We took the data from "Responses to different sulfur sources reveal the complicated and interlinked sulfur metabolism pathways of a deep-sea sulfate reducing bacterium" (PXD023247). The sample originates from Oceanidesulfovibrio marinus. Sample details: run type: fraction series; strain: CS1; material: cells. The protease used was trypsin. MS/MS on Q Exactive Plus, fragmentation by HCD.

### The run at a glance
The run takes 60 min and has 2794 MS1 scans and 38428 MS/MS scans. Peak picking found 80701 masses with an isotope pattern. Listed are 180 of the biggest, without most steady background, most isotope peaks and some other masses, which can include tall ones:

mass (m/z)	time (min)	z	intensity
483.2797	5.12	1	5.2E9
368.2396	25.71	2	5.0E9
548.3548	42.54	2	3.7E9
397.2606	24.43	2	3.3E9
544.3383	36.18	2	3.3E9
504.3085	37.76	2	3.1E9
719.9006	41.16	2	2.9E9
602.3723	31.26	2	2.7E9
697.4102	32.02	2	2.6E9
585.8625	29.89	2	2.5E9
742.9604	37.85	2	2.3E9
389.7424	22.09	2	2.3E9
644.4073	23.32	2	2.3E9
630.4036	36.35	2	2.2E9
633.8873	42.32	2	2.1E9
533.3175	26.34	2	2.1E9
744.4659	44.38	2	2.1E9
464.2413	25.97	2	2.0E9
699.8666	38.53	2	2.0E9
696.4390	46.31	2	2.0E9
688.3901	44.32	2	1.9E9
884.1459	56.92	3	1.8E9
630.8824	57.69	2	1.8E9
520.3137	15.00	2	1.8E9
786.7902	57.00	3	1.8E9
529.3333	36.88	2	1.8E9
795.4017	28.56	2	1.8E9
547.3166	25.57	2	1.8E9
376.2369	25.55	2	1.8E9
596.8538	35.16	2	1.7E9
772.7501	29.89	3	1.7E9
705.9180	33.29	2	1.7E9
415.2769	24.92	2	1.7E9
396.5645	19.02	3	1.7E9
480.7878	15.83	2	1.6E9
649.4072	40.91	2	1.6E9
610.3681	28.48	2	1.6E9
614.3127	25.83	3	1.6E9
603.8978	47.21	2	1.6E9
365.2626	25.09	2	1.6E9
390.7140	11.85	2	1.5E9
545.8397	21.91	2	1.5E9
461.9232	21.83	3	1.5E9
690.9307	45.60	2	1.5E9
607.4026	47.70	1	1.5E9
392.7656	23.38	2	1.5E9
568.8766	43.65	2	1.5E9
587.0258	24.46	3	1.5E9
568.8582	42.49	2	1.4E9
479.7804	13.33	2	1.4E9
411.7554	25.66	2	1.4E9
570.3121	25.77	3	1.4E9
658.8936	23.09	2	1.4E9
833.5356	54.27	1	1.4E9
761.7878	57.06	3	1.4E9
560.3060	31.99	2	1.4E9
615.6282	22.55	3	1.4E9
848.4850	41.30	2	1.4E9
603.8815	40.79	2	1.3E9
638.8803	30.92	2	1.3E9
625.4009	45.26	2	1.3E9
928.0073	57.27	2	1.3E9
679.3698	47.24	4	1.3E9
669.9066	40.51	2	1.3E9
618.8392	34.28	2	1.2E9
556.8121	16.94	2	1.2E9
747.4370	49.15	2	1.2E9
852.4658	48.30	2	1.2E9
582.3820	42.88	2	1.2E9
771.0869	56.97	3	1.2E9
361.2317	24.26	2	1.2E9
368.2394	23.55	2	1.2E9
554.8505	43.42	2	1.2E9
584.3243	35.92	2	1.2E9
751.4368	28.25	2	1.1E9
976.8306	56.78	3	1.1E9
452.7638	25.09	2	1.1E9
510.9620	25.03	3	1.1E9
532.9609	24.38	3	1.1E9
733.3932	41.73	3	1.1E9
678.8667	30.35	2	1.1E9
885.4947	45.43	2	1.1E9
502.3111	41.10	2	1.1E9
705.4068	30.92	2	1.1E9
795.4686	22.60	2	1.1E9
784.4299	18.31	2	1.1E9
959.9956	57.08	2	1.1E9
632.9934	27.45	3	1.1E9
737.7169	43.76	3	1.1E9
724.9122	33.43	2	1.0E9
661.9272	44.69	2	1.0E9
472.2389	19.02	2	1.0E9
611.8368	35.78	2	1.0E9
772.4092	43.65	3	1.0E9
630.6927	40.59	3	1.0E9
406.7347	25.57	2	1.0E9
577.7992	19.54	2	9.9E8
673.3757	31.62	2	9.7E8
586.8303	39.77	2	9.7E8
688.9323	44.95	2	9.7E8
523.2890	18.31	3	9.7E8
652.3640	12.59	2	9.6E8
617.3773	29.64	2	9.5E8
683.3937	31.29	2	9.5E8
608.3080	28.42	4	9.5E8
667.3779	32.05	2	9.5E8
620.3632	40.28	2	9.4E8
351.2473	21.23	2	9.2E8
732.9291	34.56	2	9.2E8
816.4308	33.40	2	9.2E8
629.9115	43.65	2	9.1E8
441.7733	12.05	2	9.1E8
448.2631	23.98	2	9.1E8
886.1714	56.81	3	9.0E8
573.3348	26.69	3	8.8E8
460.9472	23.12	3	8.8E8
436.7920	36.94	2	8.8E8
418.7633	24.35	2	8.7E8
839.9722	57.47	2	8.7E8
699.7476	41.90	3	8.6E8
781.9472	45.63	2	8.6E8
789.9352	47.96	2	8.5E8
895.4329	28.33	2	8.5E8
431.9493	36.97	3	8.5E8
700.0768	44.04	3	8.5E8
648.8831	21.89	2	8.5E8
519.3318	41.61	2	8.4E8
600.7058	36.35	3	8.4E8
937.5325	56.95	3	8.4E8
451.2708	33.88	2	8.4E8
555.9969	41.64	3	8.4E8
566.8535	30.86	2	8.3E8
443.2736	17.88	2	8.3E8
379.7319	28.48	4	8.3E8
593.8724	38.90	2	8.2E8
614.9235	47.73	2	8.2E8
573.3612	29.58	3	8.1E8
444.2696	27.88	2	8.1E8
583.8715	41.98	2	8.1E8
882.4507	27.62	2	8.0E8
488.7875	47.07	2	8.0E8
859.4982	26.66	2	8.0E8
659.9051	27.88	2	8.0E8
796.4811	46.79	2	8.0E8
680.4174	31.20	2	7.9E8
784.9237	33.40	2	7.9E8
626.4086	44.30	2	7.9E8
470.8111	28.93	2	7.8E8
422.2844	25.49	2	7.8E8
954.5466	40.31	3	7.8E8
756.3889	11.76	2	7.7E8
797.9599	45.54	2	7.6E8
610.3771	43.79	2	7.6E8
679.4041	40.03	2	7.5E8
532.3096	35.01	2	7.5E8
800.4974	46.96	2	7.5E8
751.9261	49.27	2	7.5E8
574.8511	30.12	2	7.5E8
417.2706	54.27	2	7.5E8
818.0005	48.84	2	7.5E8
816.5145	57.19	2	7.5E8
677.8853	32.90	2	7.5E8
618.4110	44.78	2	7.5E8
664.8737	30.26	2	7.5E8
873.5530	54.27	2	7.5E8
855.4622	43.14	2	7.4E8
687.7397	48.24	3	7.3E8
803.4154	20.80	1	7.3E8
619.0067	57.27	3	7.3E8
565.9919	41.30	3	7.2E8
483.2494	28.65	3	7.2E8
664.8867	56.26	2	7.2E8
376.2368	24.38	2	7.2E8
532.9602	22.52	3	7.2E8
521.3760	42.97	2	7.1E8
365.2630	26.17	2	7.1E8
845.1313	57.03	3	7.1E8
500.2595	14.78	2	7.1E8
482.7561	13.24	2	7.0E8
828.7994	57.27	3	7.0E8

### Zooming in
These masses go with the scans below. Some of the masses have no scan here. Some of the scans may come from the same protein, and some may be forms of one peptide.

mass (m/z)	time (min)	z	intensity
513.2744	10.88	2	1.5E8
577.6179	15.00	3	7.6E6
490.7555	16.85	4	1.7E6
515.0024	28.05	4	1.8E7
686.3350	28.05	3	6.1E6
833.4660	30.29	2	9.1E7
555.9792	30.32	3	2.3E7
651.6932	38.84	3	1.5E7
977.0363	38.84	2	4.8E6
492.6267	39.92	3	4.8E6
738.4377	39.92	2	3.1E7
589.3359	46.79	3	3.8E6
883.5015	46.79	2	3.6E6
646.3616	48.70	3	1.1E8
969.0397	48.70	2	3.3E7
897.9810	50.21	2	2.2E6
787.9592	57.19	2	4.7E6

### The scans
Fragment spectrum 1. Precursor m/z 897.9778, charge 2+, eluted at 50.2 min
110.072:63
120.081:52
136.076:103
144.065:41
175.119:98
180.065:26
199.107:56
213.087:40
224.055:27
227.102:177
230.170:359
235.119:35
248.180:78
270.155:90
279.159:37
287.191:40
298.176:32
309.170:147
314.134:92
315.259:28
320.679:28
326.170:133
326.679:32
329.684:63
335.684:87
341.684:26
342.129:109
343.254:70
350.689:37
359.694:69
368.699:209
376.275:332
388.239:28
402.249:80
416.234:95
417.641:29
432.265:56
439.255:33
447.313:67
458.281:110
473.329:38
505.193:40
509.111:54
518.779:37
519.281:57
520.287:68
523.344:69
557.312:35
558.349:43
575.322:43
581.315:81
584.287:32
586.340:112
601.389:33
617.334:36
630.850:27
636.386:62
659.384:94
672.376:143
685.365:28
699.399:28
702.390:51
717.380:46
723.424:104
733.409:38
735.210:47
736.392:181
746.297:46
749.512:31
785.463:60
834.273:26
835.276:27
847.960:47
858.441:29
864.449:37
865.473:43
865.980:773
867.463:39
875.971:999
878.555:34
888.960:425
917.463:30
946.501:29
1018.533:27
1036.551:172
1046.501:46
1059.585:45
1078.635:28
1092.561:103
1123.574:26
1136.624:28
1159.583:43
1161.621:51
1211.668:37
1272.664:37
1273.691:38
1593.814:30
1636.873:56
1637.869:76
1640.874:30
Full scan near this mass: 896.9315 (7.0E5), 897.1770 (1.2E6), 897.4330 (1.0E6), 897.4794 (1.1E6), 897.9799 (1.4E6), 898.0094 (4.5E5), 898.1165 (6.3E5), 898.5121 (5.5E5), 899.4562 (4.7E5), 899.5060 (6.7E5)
Rank 1: (+229.16)-LDVDLPITDM(+15.99)VYR, probable
Protein: Glycerol-3-phosphate dehydrogenase [NAD(P)+] (gpsA, A0ABX6NHU0)
Assignments:
m/z 136.076: imm Y
m/z 175.119: y1
m/z 230.170: tag ion
m/z 315.259: a1
m/z 343.254: b1
m/z 458.281: b2
m/z 520.287: y4-64
m/z 584.287: y4
m/z 672.376: b4
m/z 785.463: b5
m/z 865.980: precursor-64^2
m/z 946.501: y8-64
m/z 1059.585: y9-64
m/z 1078.635: b8-18
m/z 1123.574: y9
m/z 1211.668: b9

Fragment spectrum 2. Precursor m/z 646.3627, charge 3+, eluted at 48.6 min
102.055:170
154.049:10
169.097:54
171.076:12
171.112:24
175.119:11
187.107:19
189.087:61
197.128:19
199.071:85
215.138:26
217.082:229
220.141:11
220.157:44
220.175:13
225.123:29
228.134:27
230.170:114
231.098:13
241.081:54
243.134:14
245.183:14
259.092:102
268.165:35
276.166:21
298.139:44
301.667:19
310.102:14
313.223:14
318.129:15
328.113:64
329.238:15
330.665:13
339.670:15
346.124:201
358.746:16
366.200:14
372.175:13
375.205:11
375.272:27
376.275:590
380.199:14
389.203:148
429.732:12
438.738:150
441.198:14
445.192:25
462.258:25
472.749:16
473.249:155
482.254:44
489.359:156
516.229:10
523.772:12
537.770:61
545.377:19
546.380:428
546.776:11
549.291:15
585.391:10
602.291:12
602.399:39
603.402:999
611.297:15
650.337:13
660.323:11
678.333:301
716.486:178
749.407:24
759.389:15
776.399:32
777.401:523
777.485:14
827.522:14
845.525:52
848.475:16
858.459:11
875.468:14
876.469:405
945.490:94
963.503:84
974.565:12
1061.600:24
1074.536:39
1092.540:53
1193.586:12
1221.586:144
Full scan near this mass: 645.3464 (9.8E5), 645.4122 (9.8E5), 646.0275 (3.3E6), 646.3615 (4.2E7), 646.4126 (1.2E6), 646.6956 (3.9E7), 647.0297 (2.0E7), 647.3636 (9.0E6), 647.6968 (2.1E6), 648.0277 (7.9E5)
Rank 1: (+229.16)-TMSEVVSEELGGLK(+229.16), secure
Protein: Glycerol-3-phosphate dehydrogenase [NAD(P)+] (gpsA, A0ABX6NHU0)
Assignments:
m/z 102.055: imm E
m/z 169.097: int. VS-18
m/z 171.112: int. LG
m/z 187.107: int. VS
m/z 189.087: int. SE-28
m/z 199.071: int. SE-18
m/z 215.138: int. EL-28
m/z 217.082: int. SE
m/z 225.123: int. EL-18
m/z 228.134: int. LGG
m/z 230.170: tag ion
m/z 231.098: int. EE-28
m/z 241.081: int. EE-18
m/z 243.134: int. EL
m/z 245.183: y2^2
m/z 259.092: int. EE
m/z 328.113: int. SEE-18
m/z 346.124: int. SEE
m/z 358.746: y5^2
m/z 372.175: int. EEL
m/z 376.275: y1
m/z 445.192: int. VSEE
m/z 462.258: b2
m/z 489.359: y2
m/z 546.380: y3
m/z 549.291: b3
m/z 585.391: y4-18
m/z 603.402: y4
m/z 650.337: a4
m/z 660.323: b4-18
m/z 678.333: b4
m/z 716.486: y5
m/z 749.407: a5
m/z 759.389: b5-18
m/z 777.401: b5
m/z 827.522: y6-18
m/z 845.525: y6
m/z 848.475: a6
m/z 858.459: b6-18
m/z 876.469: b6
m/z 945.490: b7-18
m/z 963.503: b7
m/z 974.565: y7
m/z 1061.600: y8
m/z 1074.536: b8-18
m/z 1092.540: b8
m/z 1193.586: a9
m/z 1221.586: b9

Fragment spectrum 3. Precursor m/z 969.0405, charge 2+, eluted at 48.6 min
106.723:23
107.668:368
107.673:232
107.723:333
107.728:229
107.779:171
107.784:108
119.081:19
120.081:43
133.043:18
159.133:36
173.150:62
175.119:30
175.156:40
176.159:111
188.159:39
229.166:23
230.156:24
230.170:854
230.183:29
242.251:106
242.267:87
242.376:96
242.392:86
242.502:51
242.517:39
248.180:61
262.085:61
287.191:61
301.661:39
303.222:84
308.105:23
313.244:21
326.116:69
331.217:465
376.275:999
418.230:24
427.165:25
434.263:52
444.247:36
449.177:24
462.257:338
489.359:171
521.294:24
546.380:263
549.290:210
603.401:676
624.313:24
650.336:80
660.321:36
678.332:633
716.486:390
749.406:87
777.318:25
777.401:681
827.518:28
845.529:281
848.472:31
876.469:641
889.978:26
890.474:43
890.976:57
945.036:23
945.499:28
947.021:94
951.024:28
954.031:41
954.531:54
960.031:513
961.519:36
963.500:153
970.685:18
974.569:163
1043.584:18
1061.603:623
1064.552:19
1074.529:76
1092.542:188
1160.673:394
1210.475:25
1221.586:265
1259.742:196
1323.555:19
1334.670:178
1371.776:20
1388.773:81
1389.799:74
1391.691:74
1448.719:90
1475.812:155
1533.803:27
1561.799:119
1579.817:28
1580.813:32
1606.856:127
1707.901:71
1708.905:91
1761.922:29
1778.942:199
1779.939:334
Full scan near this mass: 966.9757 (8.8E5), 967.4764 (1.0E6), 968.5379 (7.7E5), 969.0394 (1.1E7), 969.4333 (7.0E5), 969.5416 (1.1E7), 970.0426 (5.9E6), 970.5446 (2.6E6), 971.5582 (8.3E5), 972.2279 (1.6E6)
Same neutral mass as scan 2, at another charge and at about the same time. Shared peaks include that scan's y1, y2, y3, y4, y5, y6, y7 and y8.
Rank 1: (+229.16)-TMSEVVSEELGGLK(+229.16), secure
Protein: Glycerol-3-phosphate dehydrogenase [NAD(P)+] (gpsA, A0ABX6NHU0)
Assignments:
m/z 230.170: tag ion
m/z 303.222: a1
m/z 331.217: b1
m/z 376.275: y1
m/z 434.263: a2
m/z 444.247: b2-18
m/z 462.257: b2
m/z 489.359: y2
m/z 521.294: a3
m/z 546.380: y3
m/z 549.290: b3
m/z 603.401: y4
m/z 650.336: a4
m/z 660.321: b4-18
m/z 678.332: b4
m/z 716.486: y5
m/z 749.406: a5
m/z 777.401: b5
m/z 827.518: y6-18
m/z 845.529: y6
m/z 848.472: a6
m/z 876.469: b6
m/z 960.031: precursor-18^2
m/z 963.500: b7
m/z 974.569: y7
m/z 1043.584: y8-18
m/z 1061.603: y8
m/z 1064.552: a8
m/z 1074.529: b8-18
m/z 1092.542: b8
m/z 1160.673: y9
m/z 1221.586: b9
m/z 1259.742: y10
m/z 1334.670: b10
m/z 1388.773: y11
m/z 1391.691: b11
m/z 1448.719: b12
m/z 1475.812: y12
m/z 1533.803: a13
m/z 1561.799: b13
m/z 1606.856: y13

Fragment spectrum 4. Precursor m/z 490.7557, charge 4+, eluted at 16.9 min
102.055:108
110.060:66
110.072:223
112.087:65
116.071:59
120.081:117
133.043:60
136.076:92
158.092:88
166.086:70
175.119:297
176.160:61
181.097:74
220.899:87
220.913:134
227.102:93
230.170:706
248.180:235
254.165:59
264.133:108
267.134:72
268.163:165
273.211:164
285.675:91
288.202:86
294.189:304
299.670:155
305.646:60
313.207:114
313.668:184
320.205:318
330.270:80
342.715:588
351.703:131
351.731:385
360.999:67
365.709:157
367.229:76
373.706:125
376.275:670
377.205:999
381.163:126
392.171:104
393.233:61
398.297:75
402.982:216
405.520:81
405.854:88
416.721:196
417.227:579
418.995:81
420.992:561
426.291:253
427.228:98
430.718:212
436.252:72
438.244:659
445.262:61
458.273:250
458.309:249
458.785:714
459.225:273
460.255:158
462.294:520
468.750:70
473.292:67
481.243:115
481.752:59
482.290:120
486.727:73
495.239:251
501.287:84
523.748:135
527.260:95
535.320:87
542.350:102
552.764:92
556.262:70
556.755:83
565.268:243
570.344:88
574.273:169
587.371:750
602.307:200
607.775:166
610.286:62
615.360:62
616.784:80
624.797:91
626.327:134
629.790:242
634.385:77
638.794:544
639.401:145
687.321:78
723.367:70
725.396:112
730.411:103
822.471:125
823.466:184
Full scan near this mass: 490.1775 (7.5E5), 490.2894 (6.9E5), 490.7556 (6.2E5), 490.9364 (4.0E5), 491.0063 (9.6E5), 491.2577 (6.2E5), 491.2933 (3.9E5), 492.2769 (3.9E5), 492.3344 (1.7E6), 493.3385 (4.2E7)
Rank 1: (+229.16)-C(+57.02)GYLHEGTEPPNK(+229.16), secure
Protein: Rubrerythrin (DQK91_18450, A0A6P1ZBI9)
Assignments:
m/z 102.055: imm E
m/z 110.072: imm H
m/z 133.043: imm C(cam)
m/z 136.076: imm Y
m/z 230.170: tag ion
m/z 285.675: y3-17^2
m/z 294.189: y3^2
m/z 342.715: y4^2
m/z 376.275: y1
m/z 430.718: b5^2
m/z 473.292: y2-17
m/z 495.239: b6^2
m/z 523.748: b7^2
m/z 565.268: b8-18^2
m/z 570.344: y3-17
m/z 574.273: b8^2
m/z 587.371: y3
m/z 610.286: b3
m/z 629.790: b9-18^2
m/z 638.794: b9^2
m/z 687.321: b10^2
m/z 723.367: b4

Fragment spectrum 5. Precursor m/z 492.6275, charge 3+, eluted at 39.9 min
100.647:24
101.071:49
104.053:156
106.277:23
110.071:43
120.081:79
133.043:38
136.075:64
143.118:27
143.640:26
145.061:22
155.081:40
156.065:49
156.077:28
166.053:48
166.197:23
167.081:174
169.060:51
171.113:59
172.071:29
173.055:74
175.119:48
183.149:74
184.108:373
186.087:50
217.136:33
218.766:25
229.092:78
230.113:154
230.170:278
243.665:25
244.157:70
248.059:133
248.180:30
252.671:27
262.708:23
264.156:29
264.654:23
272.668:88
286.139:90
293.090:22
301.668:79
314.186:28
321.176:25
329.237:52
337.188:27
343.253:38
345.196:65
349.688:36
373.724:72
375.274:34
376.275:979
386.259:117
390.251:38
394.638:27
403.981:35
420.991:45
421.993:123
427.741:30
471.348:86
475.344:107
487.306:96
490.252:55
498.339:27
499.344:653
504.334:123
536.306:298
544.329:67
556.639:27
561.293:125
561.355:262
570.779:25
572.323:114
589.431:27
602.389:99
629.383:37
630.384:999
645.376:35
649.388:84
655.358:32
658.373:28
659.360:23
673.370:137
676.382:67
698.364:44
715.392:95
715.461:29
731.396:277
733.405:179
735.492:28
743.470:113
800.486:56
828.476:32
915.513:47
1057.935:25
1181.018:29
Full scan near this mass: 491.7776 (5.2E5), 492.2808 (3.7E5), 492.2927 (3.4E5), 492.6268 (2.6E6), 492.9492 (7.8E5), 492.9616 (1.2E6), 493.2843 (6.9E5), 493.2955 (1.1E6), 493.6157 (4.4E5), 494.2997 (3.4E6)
Rank 1: (+229.16)-VGLMLGDGQK(+229.16), secure
Protein: Glycerol-3-phosphate dehydrogenase [NAD(P)+] (gpsA, A0ABX6NHU0)
Assignments:
m/z 101.071: imm Q
m/z 104.053: imm M
m/z 143.118: int. GL-28
m/z 145.061: int. GD-28
m/z 171.113: int. GL
m/z 173.055: int. GD
m/z 186.087: int. GQ
m/z 230.170: tag ion
m/z 244.157: y2-17^2
m/z 252.671: y2^2
m/z 272.668: y3-17^2
m/z 286.139: int. LGD
m/z 329.237: b1
m/z 376.275: y1
m/z 386.259: b2
m/z 471.348: a3
m/z 487.306: y2-17
m/z 499.344: b3
m/z 504.334: y2
m/z 544.329: y3-17
m/z 561.355: y3
m/z 602.389: a4
m/z 630.384: b4
m/z 658.373: y4-18
m/z 659.360: y4-17
m/z 676.382: y4
m/z 715.392: y5-18
m/z 733.405: y5
m/z 743.470: b5
m/z 800.486: b6
m/z 828.476: y6-18
m/z 915.513: b7

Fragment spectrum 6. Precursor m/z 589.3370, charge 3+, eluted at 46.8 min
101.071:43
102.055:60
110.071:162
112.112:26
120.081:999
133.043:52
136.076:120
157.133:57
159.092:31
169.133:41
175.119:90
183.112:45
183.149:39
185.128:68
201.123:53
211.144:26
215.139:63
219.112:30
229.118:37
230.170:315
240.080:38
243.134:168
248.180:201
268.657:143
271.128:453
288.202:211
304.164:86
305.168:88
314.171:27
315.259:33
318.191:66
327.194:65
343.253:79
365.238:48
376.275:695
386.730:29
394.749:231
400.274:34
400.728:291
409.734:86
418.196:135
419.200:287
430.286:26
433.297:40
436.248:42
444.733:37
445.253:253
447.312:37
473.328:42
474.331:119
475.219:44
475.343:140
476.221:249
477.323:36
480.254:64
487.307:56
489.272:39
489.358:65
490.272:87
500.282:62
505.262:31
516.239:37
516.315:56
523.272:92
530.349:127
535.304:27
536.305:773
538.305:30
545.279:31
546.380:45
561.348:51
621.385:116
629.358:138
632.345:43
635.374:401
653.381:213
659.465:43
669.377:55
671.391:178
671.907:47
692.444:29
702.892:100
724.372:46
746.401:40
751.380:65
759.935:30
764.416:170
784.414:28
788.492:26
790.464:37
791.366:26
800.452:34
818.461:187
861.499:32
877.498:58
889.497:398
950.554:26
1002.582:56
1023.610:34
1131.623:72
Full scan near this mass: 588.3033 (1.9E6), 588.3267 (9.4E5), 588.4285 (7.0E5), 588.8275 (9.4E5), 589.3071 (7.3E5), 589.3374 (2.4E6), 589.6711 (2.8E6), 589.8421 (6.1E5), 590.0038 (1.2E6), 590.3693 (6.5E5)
Rank 1: (+229.16)-LSGPSFALEVC(+57.02)K(+229.16), secure
Protein: Glycerol-3-phosphate dehydrogenase [NAD(P)+] (gpsA, A0ABX6NHU0)
Assignments:
m/z 102.055: imm E
m/z 120.081: imm F
m/z 133.043: imm C(cam)
m/z 157.133: int. AL-28
m/z 185.128: int. AL
m/z 201.123: int. EV-28
m/z 215.139: int. LE-28
m/z 219.112: int. FA
m/z 229.118: int. EV
m/z 230.170: tag ion
m/z 243.134: int. LE
m/z 268.657: y2^2
m/z 314.171: int. ALE
m/z 315.259: a1
m/z 318.191: y3^2
m/z 343.253: b1
m/z 376.275: y1
m/z 430.286: b2
m/z 487.307: b3
m/z 536.305: y2
m/z 635.374: y3
m/z 653.381: b5-18
m/z 671.391: b5
m/z 746.401: y4-18
m/z 764.416: y4
m/z 790.464: a6
m/z 800.452: b6-18
m/z 818.461: b6
m/z 861.499: a7
m/z 877.498: y5
m/z 889.497: b7
m/z 1002.582: b8
m/z 1131.623: b9

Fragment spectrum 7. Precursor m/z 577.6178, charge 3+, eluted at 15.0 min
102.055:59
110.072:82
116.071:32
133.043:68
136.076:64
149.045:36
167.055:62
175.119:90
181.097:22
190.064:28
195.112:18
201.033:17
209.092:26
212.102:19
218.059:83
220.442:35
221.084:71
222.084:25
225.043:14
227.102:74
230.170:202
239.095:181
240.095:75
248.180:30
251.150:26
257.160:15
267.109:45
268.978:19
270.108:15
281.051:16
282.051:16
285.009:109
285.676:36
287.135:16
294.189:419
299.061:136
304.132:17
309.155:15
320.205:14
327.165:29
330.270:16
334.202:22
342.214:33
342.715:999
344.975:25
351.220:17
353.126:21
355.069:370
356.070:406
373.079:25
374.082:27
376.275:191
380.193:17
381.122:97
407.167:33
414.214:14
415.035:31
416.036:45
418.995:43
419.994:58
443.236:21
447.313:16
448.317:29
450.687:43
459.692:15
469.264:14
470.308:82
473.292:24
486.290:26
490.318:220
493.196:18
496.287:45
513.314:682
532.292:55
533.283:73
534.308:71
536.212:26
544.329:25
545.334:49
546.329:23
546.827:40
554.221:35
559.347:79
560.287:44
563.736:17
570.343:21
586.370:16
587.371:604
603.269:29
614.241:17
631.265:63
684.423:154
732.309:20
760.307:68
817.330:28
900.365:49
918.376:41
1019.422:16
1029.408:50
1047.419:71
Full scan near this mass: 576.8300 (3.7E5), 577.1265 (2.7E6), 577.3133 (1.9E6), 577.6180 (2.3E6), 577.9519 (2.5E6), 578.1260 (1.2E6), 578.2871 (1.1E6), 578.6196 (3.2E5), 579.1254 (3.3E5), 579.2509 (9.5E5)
Compared with scan 4, this peptide measures about 229.16 Da lighter. Shared peaks include that scan's y1, y3, y3^2 and y4^2. Moved by the same mass, divided by the ion's charge: that scan's b3 to 381.122, b8^2 to 459.692.
Rank 1: C(+57.02)GYLHEGTEPPNK(+229.16), secure
Protein: Rubrerythrin (DQK91_18450, A0A6P1ZBI9)
Assignments:
m/z 102.055: imm E
m/z 110.072: imm H
m/z 133.043: a1
m/z 136.076: imm Y
m/z 190.064: a2
m/z 195.112: int. PP
m/z 209.092: int. EP-18
m/z 212.102: int. PN
m/z 218.059: b2
m/z 227.102: int. EP
m/z 230.170: tag ion
m/z 251.150: int. LH
m/z 267.109: int. HE
m/z 285.676: y3-17^2
m/z 294.189: y3^2
m/z 309.155: int. PPN
m/z 334.202: y4-17^2
m/z 342.715: y4^2
m/z 353.126: a3
m/z 376.275: y1
m/z 380.193: int. LHE
m/z 381.122: b3
m/z 414.214: int. YLH
m/z 450.687: b8-18^2
m/z 459.692: b8^2
m/z 473.292: y2-17
m/z 490.318: y2
m/z 563.736: b10-18^2
m/z 570.343: y3-17
m/z 587.371: y3
m/z 603.269: a5
m/z 631.265: b5
m/z 684.423: y4
m/z 732.309: a6
m/z 760.307: b6
m/z 817.330: b7
m/z 900.365: b8-18
m/z 918.376: b8
m/z 1019.422: a9
m/z 1029.408: b9-18
m/z 1047.419: b9

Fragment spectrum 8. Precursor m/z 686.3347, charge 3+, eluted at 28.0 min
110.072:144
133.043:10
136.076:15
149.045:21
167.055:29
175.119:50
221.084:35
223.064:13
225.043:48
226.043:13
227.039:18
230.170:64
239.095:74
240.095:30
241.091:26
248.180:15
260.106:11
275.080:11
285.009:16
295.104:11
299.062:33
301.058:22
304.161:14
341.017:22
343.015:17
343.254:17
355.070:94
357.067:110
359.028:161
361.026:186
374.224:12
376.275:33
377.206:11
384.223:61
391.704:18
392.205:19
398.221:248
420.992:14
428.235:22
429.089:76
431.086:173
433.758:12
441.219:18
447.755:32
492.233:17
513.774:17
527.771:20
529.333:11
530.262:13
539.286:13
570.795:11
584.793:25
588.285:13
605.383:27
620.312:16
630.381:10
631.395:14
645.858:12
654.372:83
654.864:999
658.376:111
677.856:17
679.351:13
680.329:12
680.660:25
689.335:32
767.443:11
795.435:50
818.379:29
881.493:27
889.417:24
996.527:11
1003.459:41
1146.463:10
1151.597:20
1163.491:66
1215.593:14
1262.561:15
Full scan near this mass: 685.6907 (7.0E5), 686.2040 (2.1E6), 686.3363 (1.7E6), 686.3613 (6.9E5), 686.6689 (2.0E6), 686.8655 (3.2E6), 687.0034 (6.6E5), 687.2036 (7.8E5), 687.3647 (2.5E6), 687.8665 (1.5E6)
Rank 1: (+229.16)-LWEHVC(+57.02)NAETFHER, secure
Protein: Rubrerythrin (DQK91_18450, A0A6P1ZBI9)
Assignments:
m/z 110.072: imm H
m/z 133.043: imm C(cam)
m/z 175.119: y1
m/z 230.170: tag ion
m/z 304.161: y2
m/z 343.254: b1
m/z 398.221: b4^2
m/z 441.219: y3
m/z 447.755: b5^2
m/z 527.771: b6^2
m/z 529.333: b2
m/z 584.793: b7^2
m/z 588.285: y4
m/z 620.312: b8^2
m/z 630.381: a3
m/z 658.376: b3
m/z 680.329: precursor-18^3
m/z 680.660: precursor-17^3
m/z 689.335: y5
m/z 767.443: a4
m/z 795.435: b4
m/z 818.379: y6
m/z 889.417: y7
m/z 1003.459: y8
m/z 1146.463: y9-17
m/z 1163.491: y9
m/z 1262.561: y10

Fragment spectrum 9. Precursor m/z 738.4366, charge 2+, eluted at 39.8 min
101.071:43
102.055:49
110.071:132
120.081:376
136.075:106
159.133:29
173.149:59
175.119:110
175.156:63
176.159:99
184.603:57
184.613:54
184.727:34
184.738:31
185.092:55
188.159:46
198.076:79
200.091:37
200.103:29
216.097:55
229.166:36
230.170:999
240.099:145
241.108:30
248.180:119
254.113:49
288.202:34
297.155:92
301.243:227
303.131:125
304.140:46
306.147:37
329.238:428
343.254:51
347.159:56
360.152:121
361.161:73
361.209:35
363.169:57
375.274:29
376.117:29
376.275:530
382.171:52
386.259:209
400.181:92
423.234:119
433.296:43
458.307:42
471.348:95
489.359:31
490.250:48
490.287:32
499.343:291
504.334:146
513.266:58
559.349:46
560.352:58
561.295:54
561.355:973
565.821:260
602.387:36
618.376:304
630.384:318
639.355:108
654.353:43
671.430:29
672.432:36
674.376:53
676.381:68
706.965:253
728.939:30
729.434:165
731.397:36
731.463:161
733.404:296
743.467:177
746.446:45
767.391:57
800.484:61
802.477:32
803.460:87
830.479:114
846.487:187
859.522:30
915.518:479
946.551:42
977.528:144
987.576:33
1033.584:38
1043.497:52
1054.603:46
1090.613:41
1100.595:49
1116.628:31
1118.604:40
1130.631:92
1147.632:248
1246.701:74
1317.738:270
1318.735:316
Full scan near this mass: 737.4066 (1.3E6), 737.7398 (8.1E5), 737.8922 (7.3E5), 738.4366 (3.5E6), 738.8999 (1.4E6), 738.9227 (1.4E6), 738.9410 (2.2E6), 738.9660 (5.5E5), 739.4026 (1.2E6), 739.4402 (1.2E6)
Same neutral mass as scan 5, at another charge and at about the same time. Shared peaks include that scan's b5, b6, b7, y1, y2, y3, y4 and y5.
Rank 1: (+229.16)-VGLMLGDGQK(+229.16), secure
Protein: Glycerol-3-phosphate dehydrogenase [NAD(P)+] (gpsA, A0ABX6NHU0)
Assignments:
m/z 101.071: imm Q
m/z 230.170: tag ion
m/z 301.243: a1
m/z 329.238: b1
m/z 376.275: y1
m/z 386.259: b2
m/z 471.348: a3
m/z 499.343: b3
m/z 504.334: y2
m/z 561.355: y3
m/z 602.387: a4
m/z 630.384: b4
m/z 676.381: y4
m/z 729.434: precursor-18^2
m/z 733.404: y5
m/z 743.467: b5
m/z 800.484: b6
m/z 846.487: y6
m/z 915.518: b7
m/z 977.528: y7
m/z 1090.613: y8
m/z 1100.595: b9
m/z 1147.632: y9

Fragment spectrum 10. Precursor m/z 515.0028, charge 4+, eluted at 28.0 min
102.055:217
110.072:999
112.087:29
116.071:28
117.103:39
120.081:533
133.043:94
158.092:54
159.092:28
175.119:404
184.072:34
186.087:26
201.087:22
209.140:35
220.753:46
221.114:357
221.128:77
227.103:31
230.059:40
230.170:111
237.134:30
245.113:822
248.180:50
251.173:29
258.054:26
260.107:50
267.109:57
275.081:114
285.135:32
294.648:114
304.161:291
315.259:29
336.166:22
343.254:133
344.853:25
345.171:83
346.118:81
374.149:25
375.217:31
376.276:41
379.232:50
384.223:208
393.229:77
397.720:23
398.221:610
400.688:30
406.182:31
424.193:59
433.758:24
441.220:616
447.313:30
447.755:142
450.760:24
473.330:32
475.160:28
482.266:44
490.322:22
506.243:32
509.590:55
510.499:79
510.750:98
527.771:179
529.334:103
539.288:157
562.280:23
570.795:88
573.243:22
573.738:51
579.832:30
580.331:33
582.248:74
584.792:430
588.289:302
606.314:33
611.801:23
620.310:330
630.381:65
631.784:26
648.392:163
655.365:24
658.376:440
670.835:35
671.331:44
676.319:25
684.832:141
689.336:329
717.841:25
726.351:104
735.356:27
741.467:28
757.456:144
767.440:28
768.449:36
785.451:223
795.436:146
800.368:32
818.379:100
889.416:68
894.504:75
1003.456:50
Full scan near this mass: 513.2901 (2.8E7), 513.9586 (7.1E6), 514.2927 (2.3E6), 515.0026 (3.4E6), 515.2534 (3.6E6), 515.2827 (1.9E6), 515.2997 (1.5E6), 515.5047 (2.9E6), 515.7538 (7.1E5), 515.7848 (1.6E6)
Same neutral mass as scan 8, at another charge and at about the same time. The peaks in common include scan 8's y1, y2, y3, y4, y5, y6, y7 and y8.
Rank 1: (+229.16)-LWEHVC(+57.02)NAETFHER, secure
Protein: Rubrerythrin (DQK91_18450, A0A6P1ZBI9)
Assignments:
m/z 102.055: imm E
m/z 110.072: imm H
m/z 112.087: imm R-17
m/z 120.081: imm F
m/z 133.043: imm C(cam)
m/z 158.092: y1-17
m/z 159.092: imm W
m/z 175.119: y1
m/z 186.087: int. NA
m/z 201.087: int. AE
m/z 209.140: int. HV-28
m/z 221.114: y3^2
m/z 230.170: tag ion
m/z 237.134: int. HV
m/z 260.107: int. VC(+57.02)
m/z 267.109: int. EH
m/z 275.081: int. C(+57.02)N
m/z 285.135: int. FH
m/z 294.648: y4^2
m/z 304.161: y2
m/z 315.259: a1
m/z 336.166: y5-18^2
m/z 343.254: b1
m/z 345.171: y5^2
m/z 346.118: int. C(+57.02)NA
m/z 374.149: int. VC(+57.02)N
m/z 398.221: b4^2
m/z 400.688: y6-18^2
m/z 424.193: y3-17
m/z 441.220: y3
m/z 447.755: b5^2
m/z 475.160: int. C(+57.02)NAE
m/z 510.499: precursor-18^4
m/z 510.750: precursor-17^4
m/z 527.771: b6^2
m/z 529.334: b2
m/z 573.243: y9-18^2
m/z 573.738: y9-17^2
m/z 582.248: y9^2
m/z 584.792: b7^2
m/z 588.289: y4
m/z 611.801: b8-17^2
m/z 620.310: b8^2
m/z 630.381: a3
m/z 631.784: y10^2
m/z 658.376: b3
m/z 671.331: y5-18
m/z 676.319: b9-17^2
m/z 684.832: b9^2
m/z 689.336: y5
m/z 726.351: b10-18^2
m/z 735.356: b10^2
m/z 767.440: a4
m/z 795.436: b4
m/z 800.368: y6-18
m/z 818.379: y6
m/z 889.416: y7
m/z 894.504: b5
m/z 1003.456: y8

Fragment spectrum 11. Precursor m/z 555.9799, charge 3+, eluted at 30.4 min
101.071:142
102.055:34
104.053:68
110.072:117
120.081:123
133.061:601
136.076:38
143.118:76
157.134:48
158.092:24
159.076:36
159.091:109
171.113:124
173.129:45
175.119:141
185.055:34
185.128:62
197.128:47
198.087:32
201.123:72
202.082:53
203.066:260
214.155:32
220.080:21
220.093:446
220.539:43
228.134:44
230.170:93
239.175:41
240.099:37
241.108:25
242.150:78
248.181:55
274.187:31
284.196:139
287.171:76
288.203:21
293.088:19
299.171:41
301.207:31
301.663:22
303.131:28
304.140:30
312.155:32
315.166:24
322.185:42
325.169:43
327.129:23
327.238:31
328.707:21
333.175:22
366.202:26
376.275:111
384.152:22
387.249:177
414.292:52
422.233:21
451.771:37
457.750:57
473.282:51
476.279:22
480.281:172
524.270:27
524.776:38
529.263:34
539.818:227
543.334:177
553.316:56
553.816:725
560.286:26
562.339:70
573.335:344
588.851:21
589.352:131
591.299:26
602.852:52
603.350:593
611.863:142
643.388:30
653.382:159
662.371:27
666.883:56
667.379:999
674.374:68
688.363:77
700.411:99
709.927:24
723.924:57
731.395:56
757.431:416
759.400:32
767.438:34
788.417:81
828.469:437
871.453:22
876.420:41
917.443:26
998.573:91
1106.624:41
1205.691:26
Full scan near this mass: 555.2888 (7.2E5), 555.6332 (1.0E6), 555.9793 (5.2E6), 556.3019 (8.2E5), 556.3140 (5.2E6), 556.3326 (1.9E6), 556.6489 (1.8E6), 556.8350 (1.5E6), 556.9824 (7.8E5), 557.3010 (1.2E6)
Rank 1: (+229.16)-AK(+229.16)DEGFVQISN, secure
Protein: Rubrerythrin (DQK91_18450, A0A6P1ZBI9)
Assignments:
m/z 101.071: imm Q
m/z 102.055: imm E
m/z 120.081: imm F
m/z 133.061: y1
m/z 173.129: int. IS-28
m/z 201.123: int. IS
m/z 202.082: y2-18
m/z 203.066: y2-17
m/z 214.155: int. QI-28
m/z 220.093: y2
m/z 228.134: int. VQ
m/z 230.170: tag ion
m/z 242.150: int. QI
m/z 301.207: b1
m/z 315.166: y3-18
m/z 333.175: y3
m/z 387.249: b3^2
m/z 451.771: b4^2
m/z 480.281: b5^2
m/z 553.816: b6^2
m/z 603.350: b7^2
m/z 667.379: b8^2
m/z 723.924: b9^2
m/z 767.438: b10^2
m/z 1106.624: b6
m/z 1205.691: b7

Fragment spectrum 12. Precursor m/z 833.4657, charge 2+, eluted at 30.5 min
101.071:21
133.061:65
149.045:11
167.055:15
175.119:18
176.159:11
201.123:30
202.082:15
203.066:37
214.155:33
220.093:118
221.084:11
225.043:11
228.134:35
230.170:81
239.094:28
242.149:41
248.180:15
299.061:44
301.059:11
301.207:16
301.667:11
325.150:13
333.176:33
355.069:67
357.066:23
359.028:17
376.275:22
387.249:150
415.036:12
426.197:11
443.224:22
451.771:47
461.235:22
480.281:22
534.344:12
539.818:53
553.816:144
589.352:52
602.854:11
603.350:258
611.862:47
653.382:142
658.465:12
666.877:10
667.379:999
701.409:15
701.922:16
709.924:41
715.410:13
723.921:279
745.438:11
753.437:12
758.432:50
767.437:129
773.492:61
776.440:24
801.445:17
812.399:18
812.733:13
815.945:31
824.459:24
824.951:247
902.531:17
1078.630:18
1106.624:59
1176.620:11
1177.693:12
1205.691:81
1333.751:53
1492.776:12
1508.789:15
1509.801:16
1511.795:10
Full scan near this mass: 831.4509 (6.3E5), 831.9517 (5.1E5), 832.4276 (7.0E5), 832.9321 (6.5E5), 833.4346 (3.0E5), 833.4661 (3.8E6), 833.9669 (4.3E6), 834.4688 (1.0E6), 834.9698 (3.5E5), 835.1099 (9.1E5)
Same neutral mass as scan 11, at another charge and at about the same time. Recurring here: scan 11's b7, b7^2, b8^2, b9^2, b10^2, y1, y2 and y3.
Rank 1: (+229.16)-AK(+229.16)DEGFVQISN, secure
Protein: Rubrerythrin (DQK91_18450, A0A6P1ZBI9)
Assignments:
m/z 101.071: imm Q
m/z 133.061: y1
m/z 201.123: int. IS
m/z 202.082: y2-18
m/z 203.066: y2-17
m/z 214.155: int. QI-28
m/z 220.093: y2
m/z 228.134: int. VQ
m/z 230.170: tag ion
m/z 242.149: int. QI
m/z 301.207: b1
m/z 333.176: y3
m/z 443.224: y4-18
m/z 461.235: y4
m/z 480.281: b5^2
m/z 553.816: b6^2
m/z 603.350: b7^2
m/z 658.465: b2
m/z 667.379: b8^2
m/z 715.410: b9-17^2
m/z 723.921: b9^2
m/z 758.432: b10-18^2
m/z 767.437: b10^2
m/z 773.492: b3
m/z 824.459: precursor-18^2
m/z 824.951: precursor-17^2
m/z 902.531: b4
m/z 1078.630: a6
m/z 1106.624: b6
m/z 1177.693: a7
m/z 1205.691: b7
m/z 1333.751: b8

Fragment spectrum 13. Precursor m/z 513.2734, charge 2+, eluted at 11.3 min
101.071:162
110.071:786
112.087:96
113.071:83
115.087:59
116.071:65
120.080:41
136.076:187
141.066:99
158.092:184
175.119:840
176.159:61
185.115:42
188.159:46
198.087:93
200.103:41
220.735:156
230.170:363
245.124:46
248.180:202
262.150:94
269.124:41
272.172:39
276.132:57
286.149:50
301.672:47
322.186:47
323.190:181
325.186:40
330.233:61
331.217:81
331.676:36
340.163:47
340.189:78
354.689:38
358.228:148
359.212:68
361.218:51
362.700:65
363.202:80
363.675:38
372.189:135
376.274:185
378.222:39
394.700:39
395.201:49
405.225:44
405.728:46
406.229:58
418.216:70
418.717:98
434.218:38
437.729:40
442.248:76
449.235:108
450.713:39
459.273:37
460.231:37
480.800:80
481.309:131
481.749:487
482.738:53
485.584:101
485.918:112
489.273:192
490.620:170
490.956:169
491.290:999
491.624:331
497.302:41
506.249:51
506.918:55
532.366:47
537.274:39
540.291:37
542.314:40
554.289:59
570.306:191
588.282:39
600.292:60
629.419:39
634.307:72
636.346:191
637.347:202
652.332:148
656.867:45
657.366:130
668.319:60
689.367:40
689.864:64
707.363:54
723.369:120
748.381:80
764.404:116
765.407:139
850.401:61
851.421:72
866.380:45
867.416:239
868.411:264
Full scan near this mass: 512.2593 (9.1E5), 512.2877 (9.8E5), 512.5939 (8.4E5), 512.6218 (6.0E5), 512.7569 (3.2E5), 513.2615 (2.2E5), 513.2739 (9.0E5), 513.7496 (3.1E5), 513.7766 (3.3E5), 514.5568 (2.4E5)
Rank 1: none found

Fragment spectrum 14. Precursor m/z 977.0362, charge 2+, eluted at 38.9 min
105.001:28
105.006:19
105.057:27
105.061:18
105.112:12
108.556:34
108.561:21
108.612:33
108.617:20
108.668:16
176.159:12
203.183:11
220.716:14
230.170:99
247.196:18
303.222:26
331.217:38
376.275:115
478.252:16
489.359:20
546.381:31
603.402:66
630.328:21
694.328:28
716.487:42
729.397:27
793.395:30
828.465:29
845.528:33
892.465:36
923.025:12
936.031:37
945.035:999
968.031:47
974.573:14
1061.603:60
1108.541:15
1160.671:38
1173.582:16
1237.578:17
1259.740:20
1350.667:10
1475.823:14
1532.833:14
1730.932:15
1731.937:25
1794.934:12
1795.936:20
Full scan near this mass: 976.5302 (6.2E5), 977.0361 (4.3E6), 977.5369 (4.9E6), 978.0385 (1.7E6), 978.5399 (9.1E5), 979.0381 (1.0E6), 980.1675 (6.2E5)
Against scan 3, the neutral mass is about 15.99 Da heavier. Recurring here: that scan's y4, y5, y6, y7, y8, y9, y10 and y12. Moved by the same mass: scan 3's b2 to 478.252, b4 to 694.328, b5 to 793.395, b6 to 892.465, b8 to 1108.541.
Rank 1: (+229.16)-TM(+15.99)SEVVSEELGGLK(+229.16), secure
Protein: Glycerol-3-phosphate dehydrogenase [NAD(P)+] (gpsA, A0ABX6NHU0)
Assignments:
m/z 230.170: tag ion
m/z 303.222: a1
m/z 331.217: b1
m/z 376.275: y1
m/z 478.252: b2
m/z 489.359: y2
m/z 546.381: y3
m/z 603.402: y4
m/z 630.328: b4-64
m/z 694.328: b4
m/z 716.487: y5
m/z 729.397: b5-64
m/z 793.395: b5
m/z 828.465: b6-64
m/z 845.528: y6
m/z 892.465: b6
m/z 945.035: precursor-64^2
m/z 968.031: precursor-18^2
m/z 974.573: y7
m/z 1061.603: y8
m/z 1108.541: b8
m/z 1160.671: y9
m/z 1173.582: b9-64
m/z 1237.578: b9
m/z 1259.740: y10
m/z 1350.667: b10
m/z 1475.823: y12

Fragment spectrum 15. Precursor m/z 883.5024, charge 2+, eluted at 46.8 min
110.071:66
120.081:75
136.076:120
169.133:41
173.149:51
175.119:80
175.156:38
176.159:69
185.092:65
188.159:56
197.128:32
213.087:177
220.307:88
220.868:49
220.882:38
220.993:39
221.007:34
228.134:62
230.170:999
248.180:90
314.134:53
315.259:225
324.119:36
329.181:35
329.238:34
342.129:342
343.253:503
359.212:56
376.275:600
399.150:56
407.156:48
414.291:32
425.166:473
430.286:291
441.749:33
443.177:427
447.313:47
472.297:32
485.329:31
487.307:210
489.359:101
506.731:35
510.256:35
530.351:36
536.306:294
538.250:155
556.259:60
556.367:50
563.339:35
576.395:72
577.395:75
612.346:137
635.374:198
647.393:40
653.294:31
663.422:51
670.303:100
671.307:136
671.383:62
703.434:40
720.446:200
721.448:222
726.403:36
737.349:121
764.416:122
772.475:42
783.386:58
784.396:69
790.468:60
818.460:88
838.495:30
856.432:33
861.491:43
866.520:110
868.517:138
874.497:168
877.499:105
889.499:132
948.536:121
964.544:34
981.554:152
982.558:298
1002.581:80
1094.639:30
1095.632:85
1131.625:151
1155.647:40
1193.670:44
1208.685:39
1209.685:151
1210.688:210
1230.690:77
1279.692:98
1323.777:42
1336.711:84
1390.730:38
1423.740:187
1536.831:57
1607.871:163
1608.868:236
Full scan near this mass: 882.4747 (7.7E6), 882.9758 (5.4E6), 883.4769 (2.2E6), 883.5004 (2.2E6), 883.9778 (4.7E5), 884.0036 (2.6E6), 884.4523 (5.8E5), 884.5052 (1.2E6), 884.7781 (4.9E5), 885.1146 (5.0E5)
Same neutral mass as scan 6, in a different charge state and at about the same time. Recurring here: that scan's b7, b8, b9, y1, y2, y3, y4 and y5.
Rank 1: (+229.16)-LSGPSFALEVC(+57.02)K(+229.16), secure
Protein: Glycerol-3-phosphate dehydrogenase [NAD(P)+] (gpsA, A0ABX6NHU0)
Assignments:
m/z 120.081: imm F
m/z 230.170: tag ion
m/z 315.259: a1
m/z 343.253: b1
m/z 376.275: y1
m/z 430.286: b2
m/z 487.307: b3
m/z 536.306: y2
m/z 635.374: y3
m/z 764.416: y4
m/z 790.468: a6
m/z 818.460: b6
m/z 874.497: precursor-18^2
m/z 877.499: y5
m/z 889.499: b7
m/z 948.536: y6
m/z 1002.581: b8
m/z 1131.625: b9
m/z 1230.690: b10
m/z 1279.692: y9
m/z 1336.711: y10
m/z 1390.730: b11
m/z 1423.740: y11

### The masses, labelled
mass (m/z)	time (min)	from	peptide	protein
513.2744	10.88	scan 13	no label	-
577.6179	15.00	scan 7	C(+57.02)GYLHEGTEPPNK(+229.16)	Rubrerythrin (A0A6P1ZBI9)
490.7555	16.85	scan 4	(+229.16)-C(+57.02)GYLHEGTEPPNK(+229.16)	Rubrerythrin (A0A6P1ZBI9)
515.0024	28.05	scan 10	(+229.16)-LWEHVC(+57.02)NAETFHER	Rubrerythrin (A0A6P1ZBI9)
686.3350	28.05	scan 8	(+229.16)-LWEHVC(+57.02)NAETFHER	Rubrerythrin (A0A6P1ZBI9)
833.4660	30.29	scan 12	(+229.16)-AK(+229.16)DEGFVQISN	Rubrerythrin (A0A6P1ZBI9)
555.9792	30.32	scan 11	(+229.16)-AK(+229.16)DEGFVQISN	Rubrerythrin (A0A6P1ZBI9)
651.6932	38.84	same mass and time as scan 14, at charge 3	(+229.16)-TM(+15.99)SEVVSEELGGLK(+229.16)	gpsA
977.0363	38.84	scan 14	(+229.16)-TM(+15.99)SEVVSEELGGLK(+229.16)	gpsA
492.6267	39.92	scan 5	(+229.16)-VGLMLGDGQK(+229.16)	gpsA
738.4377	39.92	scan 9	(+229.16)-VGLMLGDGQK(+229.16)	gpsA
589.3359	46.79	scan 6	(+229.16)-LSGPSFALEVC(+57.02)K(+229.16)	gpsA
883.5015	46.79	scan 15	(+229.16)-LSGPSFALEVC(+57.02)K(+229.16)	gpsA
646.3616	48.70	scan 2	(+229.16)-TMSEVVSEELGGLK(+229.16)	gpsA
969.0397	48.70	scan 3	(+229.16)-TMSEVVSEELGGLK(+229.16)	gpsA
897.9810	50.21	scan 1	(+229.16)-LDVDLPITDM(+15.99)VYR	gpsA
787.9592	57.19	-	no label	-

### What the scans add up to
- Scans 1, 2, 3, 5, 6, 9, 14 and 15: 4 peptides of Glycerol-3-phosphate dehydrogenase [NAD(P)+] (gpsA, A0ABX6NHU0). These scans cover residues 114-127, 133-144, 258-267 and 295-307 of its 330 residues.
- Scans 4, 7, 8, 10, 11 and 12: 3 peptides of Rubrerythrin (DQK91_18450, A0A6P1ZBI9). These scans cover residues 37-47, 123-136 and 164-176 of its 194 residues.